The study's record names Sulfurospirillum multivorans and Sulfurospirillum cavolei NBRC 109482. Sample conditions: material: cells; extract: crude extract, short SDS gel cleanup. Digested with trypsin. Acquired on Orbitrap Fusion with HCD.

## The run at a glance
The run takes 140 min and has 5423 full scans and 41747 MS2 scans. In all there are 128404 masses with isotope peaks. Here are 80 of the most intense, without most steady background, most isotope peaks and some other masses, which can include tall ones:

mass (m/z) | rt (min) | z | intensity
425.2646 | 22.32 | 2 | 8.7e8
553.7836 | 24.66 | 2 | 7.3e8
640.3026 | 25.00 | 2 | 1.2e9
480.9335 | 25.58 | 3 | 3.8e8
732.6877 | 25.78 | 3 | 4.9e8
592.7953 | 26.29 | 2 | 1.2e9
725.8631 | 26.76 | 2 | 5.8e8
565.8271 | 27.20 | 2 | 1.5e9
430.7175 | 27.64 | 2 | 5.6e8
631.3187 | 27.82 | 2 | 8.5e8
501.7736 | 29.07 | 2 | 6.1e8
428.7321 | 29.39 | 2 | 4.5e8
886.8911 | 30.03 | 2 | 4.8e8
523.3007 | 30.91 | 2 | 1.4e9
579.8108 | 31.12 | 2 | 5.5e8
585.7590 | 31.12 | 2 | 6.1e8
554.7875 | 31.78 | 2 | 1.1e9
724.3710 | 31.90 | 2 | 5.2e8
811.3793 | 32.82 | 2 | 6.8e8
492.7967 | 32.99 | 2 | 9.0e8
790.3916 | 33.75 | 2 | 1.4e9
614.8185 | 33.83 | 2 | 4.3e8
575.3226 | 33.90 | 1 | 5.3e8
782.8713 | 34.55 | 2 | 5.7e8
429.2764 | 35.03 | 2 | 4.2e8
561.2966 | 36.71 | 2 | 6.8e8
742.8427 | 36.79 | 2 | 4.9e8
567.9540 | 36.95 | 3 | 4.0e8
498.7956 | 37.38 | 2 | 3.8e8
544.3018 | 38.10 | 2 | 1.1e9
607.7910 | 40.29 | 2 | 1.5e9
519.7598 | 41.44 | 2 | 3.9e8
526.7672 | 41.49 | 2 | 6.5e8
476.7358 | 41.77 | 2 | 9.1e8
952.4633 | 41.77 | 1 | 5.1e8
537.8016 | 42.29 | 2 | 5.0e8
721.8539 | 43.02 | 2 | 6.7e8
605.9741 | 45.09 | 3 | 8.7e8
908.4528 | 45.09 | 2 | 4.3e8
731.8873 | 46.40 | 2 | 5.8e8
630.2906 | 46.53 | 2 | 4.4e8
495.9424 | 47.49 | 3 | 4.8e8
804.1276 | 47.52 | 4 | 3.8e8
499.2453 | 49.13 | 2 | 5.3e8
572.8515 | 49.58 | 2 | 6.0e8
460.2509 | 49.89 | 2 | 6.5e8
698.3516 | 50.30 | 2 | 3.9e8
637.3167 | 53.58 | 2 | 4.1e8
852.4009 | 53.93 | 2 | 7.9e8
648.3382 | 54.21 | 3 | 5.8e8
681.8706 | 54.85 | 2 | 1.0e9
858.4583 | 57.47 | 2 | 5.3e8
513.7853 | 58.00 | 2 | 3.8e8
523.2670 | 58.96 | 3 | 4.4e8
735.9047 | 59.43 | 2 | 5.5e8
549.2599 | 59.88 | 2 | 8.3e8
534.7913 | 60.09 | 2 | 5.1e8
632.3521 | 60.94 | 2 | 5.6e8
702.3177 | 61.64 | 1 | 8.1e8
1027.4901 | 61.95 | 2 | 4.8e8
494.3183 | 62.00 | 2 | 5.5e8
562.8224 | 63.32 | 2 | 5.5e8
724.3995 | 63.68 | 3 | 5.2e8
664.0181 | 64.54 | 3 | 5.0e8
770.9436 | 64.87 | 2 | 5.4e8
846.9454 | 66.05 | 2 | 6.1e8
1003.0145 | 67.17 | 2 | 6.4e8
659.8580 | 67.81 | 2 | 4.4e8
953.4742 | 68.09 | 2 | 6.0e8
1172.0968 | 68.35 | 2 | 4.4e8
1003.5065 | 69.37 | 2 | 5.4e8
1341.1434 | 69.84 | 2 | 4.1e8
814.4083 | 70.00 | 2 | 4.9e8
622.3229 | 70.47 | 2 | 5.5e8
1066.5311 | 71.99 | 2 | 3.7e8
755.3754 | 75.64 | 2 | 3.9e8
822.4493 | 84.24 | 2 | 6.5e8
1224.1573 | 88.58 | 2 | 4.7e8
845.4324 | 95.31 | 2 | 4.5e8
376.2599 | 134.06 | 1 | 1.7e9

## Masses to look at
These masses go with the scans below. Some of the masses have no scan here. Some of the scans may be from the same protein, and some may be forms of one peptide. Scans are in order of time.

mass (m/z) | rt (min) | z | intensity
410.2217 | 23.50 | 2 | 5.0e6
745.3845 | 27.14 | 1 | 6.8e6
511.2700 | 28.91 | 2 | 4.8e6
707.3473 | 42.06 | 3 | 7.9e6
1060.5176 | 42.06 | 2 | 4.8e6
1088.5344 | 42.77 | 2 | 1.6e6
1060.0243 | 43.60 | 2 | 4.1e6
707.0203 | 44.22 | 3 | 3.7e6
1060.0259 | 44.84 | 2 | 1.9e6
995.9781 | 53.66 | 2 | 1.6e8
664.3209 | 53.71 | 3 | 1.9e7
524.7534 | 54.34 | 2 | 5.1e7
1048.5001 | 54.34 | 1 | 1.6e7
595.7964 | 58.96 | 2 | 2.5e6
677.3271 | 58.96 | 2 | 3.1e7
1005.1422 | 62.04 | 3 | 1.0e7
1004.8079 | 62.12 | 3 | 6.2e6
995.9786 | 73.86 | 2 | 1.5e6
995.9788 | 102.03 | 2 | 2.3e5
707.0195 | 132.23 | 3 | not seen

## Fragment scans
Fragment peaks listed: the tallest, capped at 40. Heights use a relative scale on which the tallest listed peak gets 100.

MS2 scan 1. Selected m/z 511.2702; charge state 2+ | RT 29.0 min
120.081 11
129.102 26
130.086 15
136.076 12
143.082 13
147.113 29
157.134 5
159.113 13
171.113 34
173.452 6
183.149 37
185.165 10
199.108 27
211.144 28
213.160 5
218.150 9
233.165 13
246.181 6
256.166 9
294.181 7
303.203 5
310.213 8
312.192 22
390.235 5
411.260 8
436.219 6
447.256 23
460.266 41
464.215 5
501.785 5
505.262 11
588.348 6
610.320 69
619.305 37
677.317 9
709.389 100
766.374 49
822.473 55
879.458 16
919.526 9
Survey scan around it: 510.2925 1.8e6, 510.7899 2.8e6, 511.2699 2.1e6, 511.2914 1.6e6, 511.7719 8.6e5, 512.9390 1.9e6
Labelled peaks: 766.37 (y7), 619.31 (y6), 147.11 (y1), 129.10 (y1-H2O), 879.46 (y8), 130.09 (y1-NH3), 143.08 (b2), 120.08 (imm. F), 505.26 (y5), 256.17 (b3), 218.15 (y2)
Peptide call: AALFNSAEAK (confident)

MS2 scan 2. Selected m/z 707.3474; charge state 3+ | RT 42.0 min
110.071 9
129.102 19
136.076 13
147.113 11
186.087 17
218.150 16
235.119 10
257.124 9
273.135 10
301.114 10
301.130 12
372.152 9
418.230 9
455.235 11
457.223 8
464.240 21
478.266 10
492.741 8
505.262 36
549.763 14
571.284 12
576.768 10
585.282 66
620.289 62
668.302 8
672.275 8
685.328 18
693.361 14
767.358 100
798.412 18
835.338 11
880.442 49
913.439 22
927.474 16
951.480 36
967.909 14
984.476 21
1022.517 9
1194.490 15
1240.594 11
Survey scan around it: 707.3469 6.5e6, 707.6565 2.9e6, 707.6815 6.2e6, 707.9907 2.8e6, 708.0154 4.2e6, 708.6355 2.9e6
Against scan 1, the neutral mass is about 1098.49 Da heavier. The peaks in common include scan 1's y1, y2 and y5.
Labelled peaks: 767.36 (y7), 585.28 (b11(2+)), 620.29 (y6), 880.44 (y8), 505.26 (y5), 951.48 (y9), 913.44 (b8), 984.48 (b9), 129.10 (y1-H2O), 798.41 (b7), 685.33 (b6), 186.09 (internal-AN), 218.15 (y2), 549.76 (b10(2+)), 571.28 (b5), 147.11 (y1), 1240.59 (b12), 576.77 (b11-NH3(2+)), 301.11 (internal-DAN), 257.12 (internal-QQ), 418.23 (y4), 372.15 (internal-DQQ), 1022.52 (y10), 457.22 (b8(2+)), 668.30 (b6-NH3), 492.74 (b9(2+))
Peptide call: KDQQANIDANAALFN[+0.9840]SAEAK (confident)

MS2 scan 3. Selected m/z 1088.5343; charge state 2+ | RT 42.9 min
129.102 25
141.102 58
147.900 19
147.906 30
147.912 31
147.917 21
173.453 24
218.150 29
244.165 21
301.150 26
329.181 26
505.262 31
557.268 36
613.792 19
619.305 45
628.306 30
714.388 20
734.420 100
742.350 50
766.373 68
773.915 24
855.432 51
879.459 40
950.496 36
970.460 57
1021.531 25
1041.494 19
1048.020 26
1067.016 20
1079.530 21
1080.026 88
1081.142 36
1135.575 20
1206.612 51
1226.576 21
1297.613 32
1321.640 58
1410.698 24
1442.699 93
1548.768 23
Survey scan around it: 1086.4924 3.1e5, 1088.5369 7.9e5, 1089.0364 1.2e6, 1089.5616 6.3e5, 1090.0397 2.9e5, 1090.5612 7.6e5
Against scan 1, the neutral mass is about 1154.53 Da heavier. The peaks in common include that scan's y2, y5, y6, y7 and y8. Shifted by that mass: that scan's b2 to 1297.61 (b12 here), b3 to 1410.70 (b13 here).
Labelled peaks: 1080.03 (precursor-NH3(2+)), 766.37 (y7), 1321.64 (y13), 970.46 (b8), 1206.61 (y12), 855.43 (b7), 742.35 (b6), 619.31 (y6), 879.46 (y8), 950.50 (y9), 557.27 (b4), 1297.61 (b12), 505.26 (y5), 628.31 (b5), 218.15 (y2), 301.15 (b2), 329.18 (y3-H2O), 129.10 (y1-H2O), 1021.53 (y10), 1410.70 (b13), 1548.77 (y15), 1226.58 (b11), 1079.53 (precursor-H2O(2+)), 1135.58 (y11), 613.79 (b11(2+)), 1041.49 (b9)
Peptide call: K[+57.0215]DQQANIDANAALFNSAEAK (tentative) or KD[+57.0215]QQANIDANAALFNSAEAK (doubtful)
Same sequence; the site is what is uncertain.

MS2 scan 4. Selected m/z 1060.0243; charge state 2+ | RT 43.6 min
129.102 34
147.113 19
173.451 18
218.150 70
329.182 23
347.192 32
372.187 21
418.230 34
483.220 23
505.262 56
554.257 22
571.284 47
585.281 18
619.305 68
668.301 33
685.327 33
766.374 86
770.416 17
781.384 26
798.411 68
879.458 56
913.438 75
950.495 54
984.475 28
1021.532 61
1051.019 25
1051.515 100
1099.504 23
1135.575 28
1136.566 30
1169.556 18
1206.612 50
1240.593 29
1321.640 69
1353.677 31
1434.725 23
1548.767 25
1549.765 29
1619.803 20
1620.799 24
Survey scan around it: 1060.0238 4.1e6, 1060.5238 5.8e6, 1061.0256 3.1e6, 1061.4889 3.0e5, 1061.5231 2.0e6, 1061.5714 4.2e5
Compared with scan 2, the neutral mass is about 0.99 Da lighter. Recurring here: that scan's b8, b9, b11(2+), b12, y1, y2, y4 and y5. Shifted by that mass: scan 2's y6 to 619.31, y7 to 766.37, y8 to 879.46, y9 to 950.50, y10 to 1021.53.
Labelled peaks: 1051.52 (precursor-NH3(2+)), 766.37 (y7), 913.44 (b8), 218.15 (y2), 1321.64 (y13), 619.31 (y6), 798.41 (b7), 1021.53 (y10), 505.26 (y5), 879.46 (y8), 950.50 (y9), 1206.61 (y12), 571.28 (b5), 129.10 (y1-H2O), 418.23 (y4), 668.30 (b6-NH3), 685.33 (b6), 347.19 (y3), 1353.68 (b13), 1240.59 (b12), 1549.77 (y15+i), 1135.58 (y11), 984.48 (b9), 781.38 (b7-NH3), 1051.02 (precursor-H2O(2+)), 1548.77 (y15), 1620.80 (y16+i), 329.18 (y3-H2O), 483.22 (b4-NH3), 1434.73 (y14), 554.26 (b5-NH3), 372.19 (b3), 1619.80 (y16), 147.11 (y1), 585.28 (b11(2+)), 1169.56 (b11), 770.42 (a7)
Peptide call: KDQQANIDANAALFNSAEAK (confident)

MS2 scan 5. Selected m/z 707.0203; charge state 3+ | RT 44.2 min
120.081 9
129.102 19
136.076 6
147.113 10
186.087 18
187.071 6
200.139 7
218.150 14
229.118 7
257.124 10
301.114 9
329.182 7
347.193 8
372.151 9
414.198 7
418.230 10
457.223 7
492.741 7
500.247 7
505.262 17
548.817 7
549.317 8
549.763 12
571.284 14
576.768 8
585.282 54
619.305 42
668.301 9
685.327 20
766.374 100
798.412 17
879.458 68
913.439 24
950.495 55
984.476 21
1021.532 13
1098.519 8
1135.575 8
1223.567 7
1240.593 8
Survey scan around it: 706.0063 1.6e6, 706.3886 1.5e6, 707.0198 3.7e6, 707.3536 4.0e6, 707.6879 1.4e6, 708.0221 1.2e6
Same neutral mass as scan 4, in a different charge state. Shared peaks include scan 4's y4, y5, y6, y7, y8, y9, y10 and y11.
Labelled peaks: 766.37 (y7), 879.46 (y8), 950.50 (y9), 585.28 (b11(2+)), 619.31 (y6), 913.44 (b8), 984.48 (b9), 685.33 (b6), 129.10 (y1-H2O), 186.09 (internal-AN), 798.41 (b7), 505.26 (y5), 218.15 (y2), 571.28 (b5), 1021.53 (y10), 549.76 (b10(2+)), 257.12 (internal-QQ), 147.11 (y1), 418.23 (y4), 668.30 (b6-NH3), 120.08 (imm. F), 372.15 (internal-DQQ), 301.11 (internal-DAN), 576.77 (b11-NH3(2+)), 347.19 (y3), 1098.52 (b10), 1135.58 (y11), 1240.59 (b12), 457.22 (b8(2+)), 500.25 (b4), 229.12 (internal-ID), 1223.57 (b12-NH3), 414.20 (internal-ANID), 200.14 (y2-H2O), 492.74 (b9(2+)), 329.18 (y3-H2O), 187.07 (internal-DA)
Peptide call: KDQQANIDANAALFNSAEAK (confident)

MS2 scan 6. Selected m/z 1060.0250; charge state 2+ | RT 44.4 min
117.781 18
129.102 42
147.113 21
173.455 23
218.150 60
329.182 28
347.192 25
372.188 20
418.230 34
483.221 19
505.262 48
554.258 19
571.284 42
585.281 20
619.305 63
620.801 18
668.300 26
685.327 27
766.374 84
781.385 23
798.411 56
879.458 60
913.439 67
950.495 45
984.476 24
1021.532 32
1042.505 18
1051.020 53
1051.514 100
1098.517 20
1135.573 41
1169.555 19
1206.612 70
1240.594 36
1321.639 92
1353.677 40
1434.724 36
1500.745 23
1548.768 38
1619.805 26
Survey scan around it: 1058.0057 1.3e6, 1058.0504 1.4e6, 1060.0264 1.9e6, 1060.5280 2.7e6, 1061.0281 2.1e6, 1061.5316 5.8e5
The same precursor as scan 4. The peaks in common include that scan's y9, y10, y11, y12, y13, y14, y15 and y16.
Labelled peaks: 1051.51 (precursor-NH3(2+)), 1321.64 (y13), 766.37 (y7), 1206.61 (y12), 913.44 (b8), 619.31 (y6), 879.46 (y8), 218.15 (y2), 798.41 (b7), 1051.02 (precursor-H2O(2+)), 505.26 (y5), 950.50 (y9), 571.28 (b5), 129.10 (y1-H2O), 1135.57 (y11), 1353.68 (b13), 1548.77 (y15), 1434.72 (y14), 1240.59 (b12), 418.23 (y4), 1021.53 (y10), 329.18 (y3-H2O), 685.33 (b6), 1619.81 (y16), 668.30 (b6-NH3), 347.19 (y3), 984.48 (b9), 781.39 (b7-NH3), 1500.75 (b14), 147.11 (y1), 1098.52 (b10), 372.19 (b3), 585.28 (b11(2+)), 554.26 (b5-NH3), 1169.56 (b11), 483.22 (b4-NH3), 620.80 (b12(2+))
Peptide call: KDQQANIDANAALFNSAEAK (confident)

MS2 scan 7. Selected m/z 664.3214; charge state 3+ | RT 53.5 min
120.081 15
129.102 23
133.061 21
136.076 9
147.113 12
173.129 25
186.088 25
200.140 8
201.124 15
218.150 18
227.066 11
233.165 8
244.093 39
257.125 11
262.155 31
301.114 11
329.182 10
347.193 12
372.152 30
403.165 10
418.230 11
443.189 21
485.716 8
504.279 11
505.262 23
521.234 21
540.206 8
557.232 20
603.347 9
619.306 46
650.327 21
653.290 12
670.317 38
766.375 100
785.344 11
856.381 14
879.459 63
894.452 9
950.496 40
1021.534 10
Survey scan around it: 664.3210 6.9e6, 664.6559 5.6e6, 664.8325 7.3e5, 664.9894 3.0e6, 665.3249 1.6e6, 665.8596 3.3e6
Compared with scan 4, the neutral mass is about 128.09 Da lighter. Recurring here: that scan's y3, y4, y5, y6, y7, y8, y9 and y10. Moved by the same mass: that scan's b3 to 244.09 (b2 here), b5 to 443.19 (b4 here), b6 to 557.23 (b5 here), b7 to 670.32 (b6 here), b8 to 785.34 (b7 here).
Labelled peaks: 766.38 (y7), 879.46 (y8), 619.31 (y6), 950.50 (y9), 244.09 (b2), 670.32 (b6), 372.15 (b3), 186.09 (internal-AN), 129.10 (y1-H2O), 505.26 (y5), 443.19 (b4), 557.23 (b5), 218.15 (y2), 201.12 (y2-NH3), 120.08 (imm. F), 856.38 (b8), 147.11 (y1), 347.19 (y3), 653.29 (b6-NH3), 418.23 (y4), 301.11 (internal-DAN), 785.34 (b7), 227.07 (b2-NH3), 257.13 (internal-QQ), 329.18 (y3-H2O), 1021.53 (y10), 540.21 (b5-NH3), 200.14 (y2-H2O)
Peptide call: DQQANIDANAALFNSAEAK (confident)

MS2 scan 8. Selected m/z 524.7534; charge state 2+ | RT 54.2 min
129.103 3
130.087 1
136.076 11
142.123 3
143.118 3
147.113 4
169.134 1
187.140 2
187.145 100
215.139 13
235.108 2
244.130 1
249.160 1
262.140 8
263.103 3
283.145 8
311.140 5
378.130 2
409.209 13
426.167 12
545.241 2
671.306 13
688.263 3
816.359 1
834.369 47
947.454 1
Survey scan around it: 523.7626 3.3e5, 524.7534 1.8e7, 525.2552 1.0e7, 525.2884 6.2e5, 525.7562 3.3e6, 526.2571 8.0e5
Labelled peaks: 187.15 (a2), 834.37 (y6), 215.14 (b2), 671.31 (y5), 409.21 (y3), 426.17 (internal-YFD), 136.08 (imm. Y), 262.14 (y2), 283.15 (internal-YF-CO), 311.14 (internal-YF), 147.11 (y1), 263.10 (internal-FD), 129.10 (y1-H2O), 378.13 (internal-DFD), 235.11 (internal-FD-CO), 130.09 (y1-NH3), 947.45 (y7), 816.36 (y6-H2O), 244.13 (y2-H2O)
Peptide call: TIYFDFDK (confident)

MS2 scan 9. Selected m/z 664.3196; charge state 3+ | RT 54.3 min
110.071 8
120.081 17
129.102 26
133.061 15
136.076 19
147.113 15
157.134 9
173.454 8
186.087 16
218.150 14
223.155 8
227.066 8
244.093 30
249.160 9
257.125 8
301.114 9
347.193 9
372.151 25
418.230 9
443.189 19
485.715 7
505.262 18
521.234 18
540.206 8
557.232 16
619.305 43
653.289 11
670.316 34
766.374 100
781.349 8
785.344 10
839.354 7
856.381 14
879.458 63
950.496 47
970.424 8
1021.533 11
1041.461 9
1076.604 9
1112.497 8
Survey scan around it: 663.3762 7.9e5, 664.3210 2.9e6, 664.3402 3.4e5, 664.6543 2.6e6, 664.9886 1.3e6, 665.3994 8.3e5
The same precursor as scan 7. Recurring here: that scan's y3, y4, y5, y6, y7, y8, y9 and y10.
Labelled peaks: 766.37 (y7), 879.46 (y8), 950.50 (y9), 619.31 (y6), 670.32 (b6), 244.09 (b2), 129.10 (y1-H2O), 372.15 (b3), 443.19 (b4), 505.26 (y5), 120.08 (imm. F), 557.23 (b5), 186.09 (internal-AN), 147.11 (y1), 856.38 (b8), 218.15 (y2), 653.29 (b6-NH3), 1021.53 (y10), 785.34 (b7), 418.23 (y4), 301.11 (internal-DAN), 1041.46 (b10), 347.19 (y3), 540.21 (b5-NH3), 970.42 (b9), 227.07 (b2-NH3), 1112.50 (b11), 257.13 (internal-QQ), 839.35 (b8-NH3)
Peptide call: DQQANIDANAALFNSAEAK (confident)

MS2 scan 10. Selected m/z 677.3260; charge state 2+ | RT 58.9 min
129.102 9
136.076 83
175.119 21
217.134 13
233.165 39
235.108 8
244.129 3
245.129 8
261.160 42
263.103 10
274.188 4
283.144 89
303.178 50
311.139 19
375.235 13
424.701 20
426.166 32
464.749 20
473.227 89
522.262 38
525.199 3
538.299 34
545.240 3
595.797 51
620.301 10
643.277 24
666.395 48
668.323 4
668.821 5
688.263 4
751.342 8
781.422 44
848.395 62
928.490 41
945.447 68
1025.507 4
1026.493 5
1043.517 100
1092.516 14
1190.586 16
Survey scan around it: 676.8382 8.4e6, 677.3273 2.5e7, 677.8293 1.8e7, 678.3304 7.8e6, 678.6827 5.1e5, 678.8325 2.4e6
Labelled peaks: 1043.52 (y8), 283.14 (a2), 136.08 (imm. Y), 595.80 (y9(2+)), 666.40 (y5), 781.42 (y6), 928.49 (y7), 522.26 (y8(2+)), 538.30 (y4), 426.17 (b3), 175.12 (y1), 464.75 (y7(2+)), 311.14 (b2), 1190.59 (y9), 375.24 (y3), 263.10 (internal-FD), 235.11 (internal-FD-CO), 1026.49 (y8-NH3), 668.82 (precursor-NH3(2+)), 1025.51 (y8-H2O), 274.19 (y2), 668.32 (precursor-H2O(2+)), 688.26 (b5), 525.20 (internal-FDFD), 244.13 (internal-DK)
Peptide call: YFDFDKYTVR (confident)

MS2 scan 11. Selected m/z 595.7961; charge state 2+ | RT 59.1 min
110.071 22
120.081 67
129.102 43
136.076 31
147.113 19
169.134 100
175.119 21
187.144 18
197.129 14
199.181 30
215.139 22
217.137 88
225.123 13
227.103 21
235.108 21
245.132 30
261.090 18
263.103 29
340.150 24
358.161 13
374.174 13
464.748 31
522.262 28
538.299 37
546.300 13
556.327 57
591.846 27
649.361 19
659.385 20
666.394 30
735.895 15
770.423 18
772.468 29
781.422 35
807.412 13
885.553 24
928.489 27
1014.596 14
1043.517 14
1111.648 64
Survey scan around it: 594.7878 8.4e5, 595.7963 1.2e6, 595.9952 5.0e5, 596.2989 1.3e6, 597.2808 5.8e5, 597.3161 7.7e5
Compared with scan 10, the neutral mass is about 163.06 Da lighter. The two peak together, so the shorter may have broken off the longer in the ion source. Recurring here: that scan's y1, y4, y5, y6, y7, y7(2+), y8 and y8(2+). Moved by the same mass: scan 10's b3 to 263.10 (b2 here).
Labelled peaks: 120.08 (imm. F), 538.30 (y4), 781.42 (y6), 464.75 (y7(2+)), 136.08 (imm. Y), 666.39 (y5), 263.10 (b2), 522.26 (y8(2+)), 928.49 (y7), 175.12 (y1), 235.11 (a2), 649.36 (y5-NH3), 1043.52 (y8)
Peptide call: FDFDKYTVR (confident)

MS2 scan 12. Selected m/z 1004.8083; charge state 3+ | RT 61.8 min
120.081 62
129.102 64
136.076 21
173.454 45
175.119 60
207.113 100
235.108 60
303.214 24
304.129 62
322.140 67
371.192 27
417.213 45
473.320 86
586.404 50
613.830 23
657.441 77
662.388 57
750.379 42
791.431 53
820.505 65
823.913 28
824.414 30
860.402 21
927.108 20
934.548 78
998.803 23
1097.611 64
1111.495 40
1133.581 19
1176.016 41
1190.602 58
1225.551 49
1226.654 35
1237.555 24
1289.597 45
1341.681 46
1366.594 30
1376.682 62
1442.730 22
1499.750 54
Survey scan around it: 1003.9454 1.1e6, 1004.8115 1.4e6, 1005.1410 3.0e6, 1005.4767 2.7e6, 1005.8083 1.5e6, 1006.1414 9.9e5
Labelled peaks: 207.11 (a2), 473.32 (y4), 934.55 (y8), 657.44 (y6), 322.14 (b3), 820.51 (y7), 1097.61 (y9), 304.13 (b3-H2O), 120.08 (imm. F), 235.11 (b2), 175.12 (y1), 662.39 (b6), 1499.75 (y13), 791.43 (b7), 586.40 (y5), 1225.55 (y21(2+)), 1341.68 (y11), 1289.60 (y22(2+)), 417.21 (b4-H2O), 750.38 (y13(2+)), 1176.02 (y20(2+)), 1111.50 (y19(2+)), 1226.65 (y10), 824.41 (y14(2+)+i), 1366.59 (b12), 823.91 (y14(2+)), 1237.56 (b11), 303.21 (y2), 998.80 (precursor-H2O(3+)), 613.83 (y10(2+)), 1442.73 (y12), 136.08 (imm. Y)
Peptide call: SFSIKVEGNC[+57.0215]DEFGTDEYNYALGLKR (confident)

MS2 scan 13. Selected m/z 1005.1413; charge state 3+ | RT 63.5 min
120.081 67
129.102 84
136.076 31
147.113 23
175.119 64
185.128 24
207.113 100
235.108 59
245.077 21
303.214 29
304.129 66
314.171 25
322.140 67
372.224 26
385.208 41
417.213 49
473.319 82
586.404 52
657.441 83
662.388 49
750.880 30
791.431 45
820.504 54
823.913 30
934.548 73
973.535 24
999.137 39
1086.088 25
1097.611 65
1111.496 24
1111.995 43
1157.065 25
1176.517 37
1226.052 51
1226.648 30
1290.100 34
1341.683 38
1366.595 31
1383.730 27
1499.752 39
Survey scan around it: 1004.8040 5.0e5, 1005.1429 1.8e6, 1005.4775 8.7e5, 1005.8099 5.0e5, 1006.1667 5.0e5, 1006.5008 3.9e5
Labelled peaks: 207.11 (a2), 657.44 (y6), 473.32 (y4), 934.55 (y8), 322.14 (b3), 120.08 (imm. F), 304.13 (b3-H2O), 1097.61 (y9), 175.12 (y1), 235.11 (b2), 820.50 (y7), 586.40 (y5), 417.21 (b4-H2O), 662.39 (b6), 791.43 (b7), 1112.00 (y19(2+)+i), 999.14 (precursor-NH3(3+)), 1499.75 (y13), 1341.68 (y11), 136.08 (imm. Y), 1366.60 (b12), 823.91 (y14(2+)), 1226.65 (y10), 303.21 (y2), 185.13 (internal-AL), 1111.50 (y19(2+)), 245.08 (internal-DE)
Peptide call: SFSIKVEGNC[+57.0215]DEFGTDEYNYALGLKR as its M+1 isotope (fairly confident) or SFSIKVEGN[+0.9840]C[+57.0215]DEFGTDEYNYALGLKR (doubtful)
Either deamidation, or the instrument picked a heavier isotope.

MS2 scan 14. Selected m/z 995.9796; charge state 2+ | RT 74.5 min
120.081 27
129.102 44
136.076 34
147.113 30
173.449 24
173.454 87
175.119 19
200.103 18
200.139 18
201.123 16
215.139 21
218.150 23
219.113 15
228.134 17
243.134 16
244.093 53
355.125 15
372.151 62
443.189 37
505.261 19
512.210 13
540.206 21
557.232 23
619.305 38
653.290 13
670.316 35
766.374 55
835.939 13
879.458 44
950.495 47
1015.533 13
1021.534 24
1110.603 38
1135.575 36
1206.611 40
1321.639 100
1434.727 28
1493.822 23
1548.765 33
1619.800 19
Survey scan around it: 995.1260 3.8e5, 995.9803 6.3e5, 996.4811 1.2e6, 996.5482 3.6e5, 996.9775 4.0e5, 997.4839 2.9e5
The same neutral mass as scan 7, at another charge, but 21 min later. Shared peaks include that scan's y1, y2, y5, y6, y7, y8, y9 and y10.
Labelled peaks: 1321.64 (y13), 372.15 (b3), 766.37 (y7), 244.09 (b2), 950.50 (y9), 129.10 (y1-H2O), 879.46 (y8), 1206.61 (y12), 619.31 (y6), 443.19 (b4), 1135.58 (y11), 670.32 (b6), 1548.77 (y15), 147.11 (y1), 1434.73 (y14), 120.08 (imm. F), 1021.53 (y10), 218.15 (y2), 557.23 (b5), 540.21 (b5-NH3), 1619.80 (y16), 505.26 (y5), 200.14 (y2-H2O), 200.10 (internal-QA), 228.13 (internal-NI), 201.12 (y2-NH3), 355.13 (b3-NH3), 653.29 (b6-NH3)
Peptide call: DQQANIDANAALFNSAEAK (confident)

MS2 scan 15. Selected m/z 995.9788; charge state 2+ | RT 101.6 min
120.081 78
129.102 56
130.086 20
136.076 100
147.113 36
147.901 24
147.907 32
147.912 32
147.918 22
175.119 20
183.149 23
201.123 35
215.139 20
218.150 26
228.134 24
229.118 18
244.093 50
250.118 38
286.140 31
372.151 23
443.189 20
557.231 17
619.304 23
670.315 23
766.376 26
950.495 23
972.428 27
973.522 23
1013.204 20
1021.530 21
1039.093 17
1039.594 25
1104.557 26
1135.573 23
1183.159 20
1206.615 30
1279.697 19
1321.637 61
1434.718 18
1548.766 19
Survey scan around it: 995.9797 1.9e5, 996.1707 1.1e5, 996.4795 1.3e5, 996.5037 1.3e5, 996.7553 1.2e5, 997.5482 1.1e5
Same neutral mass as scan 7, at another charge, but 48 min later. Shared peaks include scan 7's b5, b6, y1, y2, y6, y7, y9 and y10.
Labelled peaks: 120.08 (imm. F), 1321.64 (y13), 129.10 (y1-H2O), 244.09 (b2), 147.11 (y1), 201.12 (y2-NH3), 1206.62 (y12), 218.15 (y2), 766.38 (y7), 228.13 (internal-NI), 670.32 (b6), 372.15 (b3), 1135.57 (y11), 950.50 (y9), 619.30 (y6), 1021.53 (y10), 443.19 (b4), 130.09 (y1-NH3), 1548.77 (y15), 1434.72 (y14), 229.12 (internal-ID), 557.23 (b5)
Peptide call: DQQANIDANAALFNSAEAK (confident)

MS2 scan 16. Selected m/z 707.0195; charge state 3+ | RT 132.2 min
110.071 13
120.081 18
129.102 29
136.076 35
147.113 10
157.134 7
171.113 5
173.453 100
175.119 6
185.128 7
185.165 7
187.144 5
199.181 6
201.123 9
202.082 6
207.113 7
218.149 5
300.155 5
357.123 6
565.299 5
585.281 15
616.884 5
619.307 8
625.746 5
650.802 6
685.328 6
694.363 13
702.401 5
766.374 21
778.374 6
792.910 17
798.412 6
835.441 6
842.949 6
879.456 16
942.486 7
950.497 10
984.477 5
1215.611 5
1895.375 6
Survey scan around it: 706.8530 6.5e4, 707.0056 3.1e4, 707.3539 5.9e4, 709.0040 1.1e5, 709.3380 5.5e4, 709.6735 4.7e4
Same neutral mass as scan 6, in a different charge state, but 88 min later. The peaks in common include scan 6's b9, b11(2+), y1, y2, y6, y7, y8 and y9.
Labelled peaks: 129.10 (y1-H2O), 766.37 (y7), 120.08 (imm. F), 879.46 (y8), 585.28 (b11(2+)), 950.50 (y9), 147.11 (y1), 201.12 (y2-NH3), 619.31 (y6), 685.33 (b6), 798.41 (b7), 300.16 (internal-IDA), 218.15 (y2), 984.48 (b9)
Peptide call: KDQQANIDANAALFNSAEAK (fairly confident)

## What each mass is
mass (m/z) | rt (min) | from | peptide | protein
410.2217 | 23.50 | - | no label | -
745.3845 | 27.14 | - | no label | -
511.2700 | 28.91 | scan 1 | AALFNSAEAK | pal
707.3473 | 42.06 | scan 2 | KDQQANIDANAALFN[+0.9840]SAEAK | pal
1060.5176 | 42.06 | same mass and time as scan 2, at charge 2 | KDQQANIDANAALFN[+0.9840]SAEAK | pal
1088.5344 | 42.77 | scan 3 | K[+57.0215]DQQANIDANAALFNSAEAK (uncertain) | pal, if the peptide is right
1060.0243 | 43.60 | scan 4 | KDQQANIDANAALFNSAEAK | pal
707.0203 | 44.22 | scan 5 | KDQQANIDANAALFNSAEAK | pal
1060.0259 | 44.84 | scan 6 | KDQQANIDANAALFNSAEAK | pal
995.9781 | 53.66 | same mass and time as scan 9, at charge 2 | DQQANIDANAALFNSAEAK | pal
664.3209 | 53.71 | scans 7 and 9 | DQQANIDANAALFNSAEAK | pal
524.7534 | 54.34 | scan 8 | TIYFDFDK | pal
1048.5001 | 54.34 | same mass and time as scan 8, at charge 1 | TIYFDFDK | pal
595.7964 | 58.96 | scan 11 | FDFDKYTVR | pal
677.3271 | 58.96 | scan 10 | YFDFDKYTVR | pal
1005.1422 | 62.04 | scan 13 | SFSIKVEGNC[+57.0215]DEFGTDEYNYALGLKR as its M+1 isotope | pal
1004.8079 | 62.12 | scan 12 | SFSIKVEGNC[+57.0215]DEFGTDEYNYALGLKR | pal
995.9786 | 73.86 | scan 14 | DQQANIDANAALFNSAEAK | pal
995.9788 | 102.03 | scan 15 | DQQANIDANAALFNSAEAK | pal
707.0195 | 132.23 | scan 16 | KDQQANIDANAALFNSAEAK | pal

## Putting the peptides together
- Scans 1, 2, 4, 5, 6, 7, 8, 9, 10, 11, 12, 13, 14, 15 and 16: 7 peptides of Peptidoglycan-associated lipoprotein (pal, A0AA86ALS5). These scans cover residues 60-117 of its 167 residues. Scan 3 may belong here too.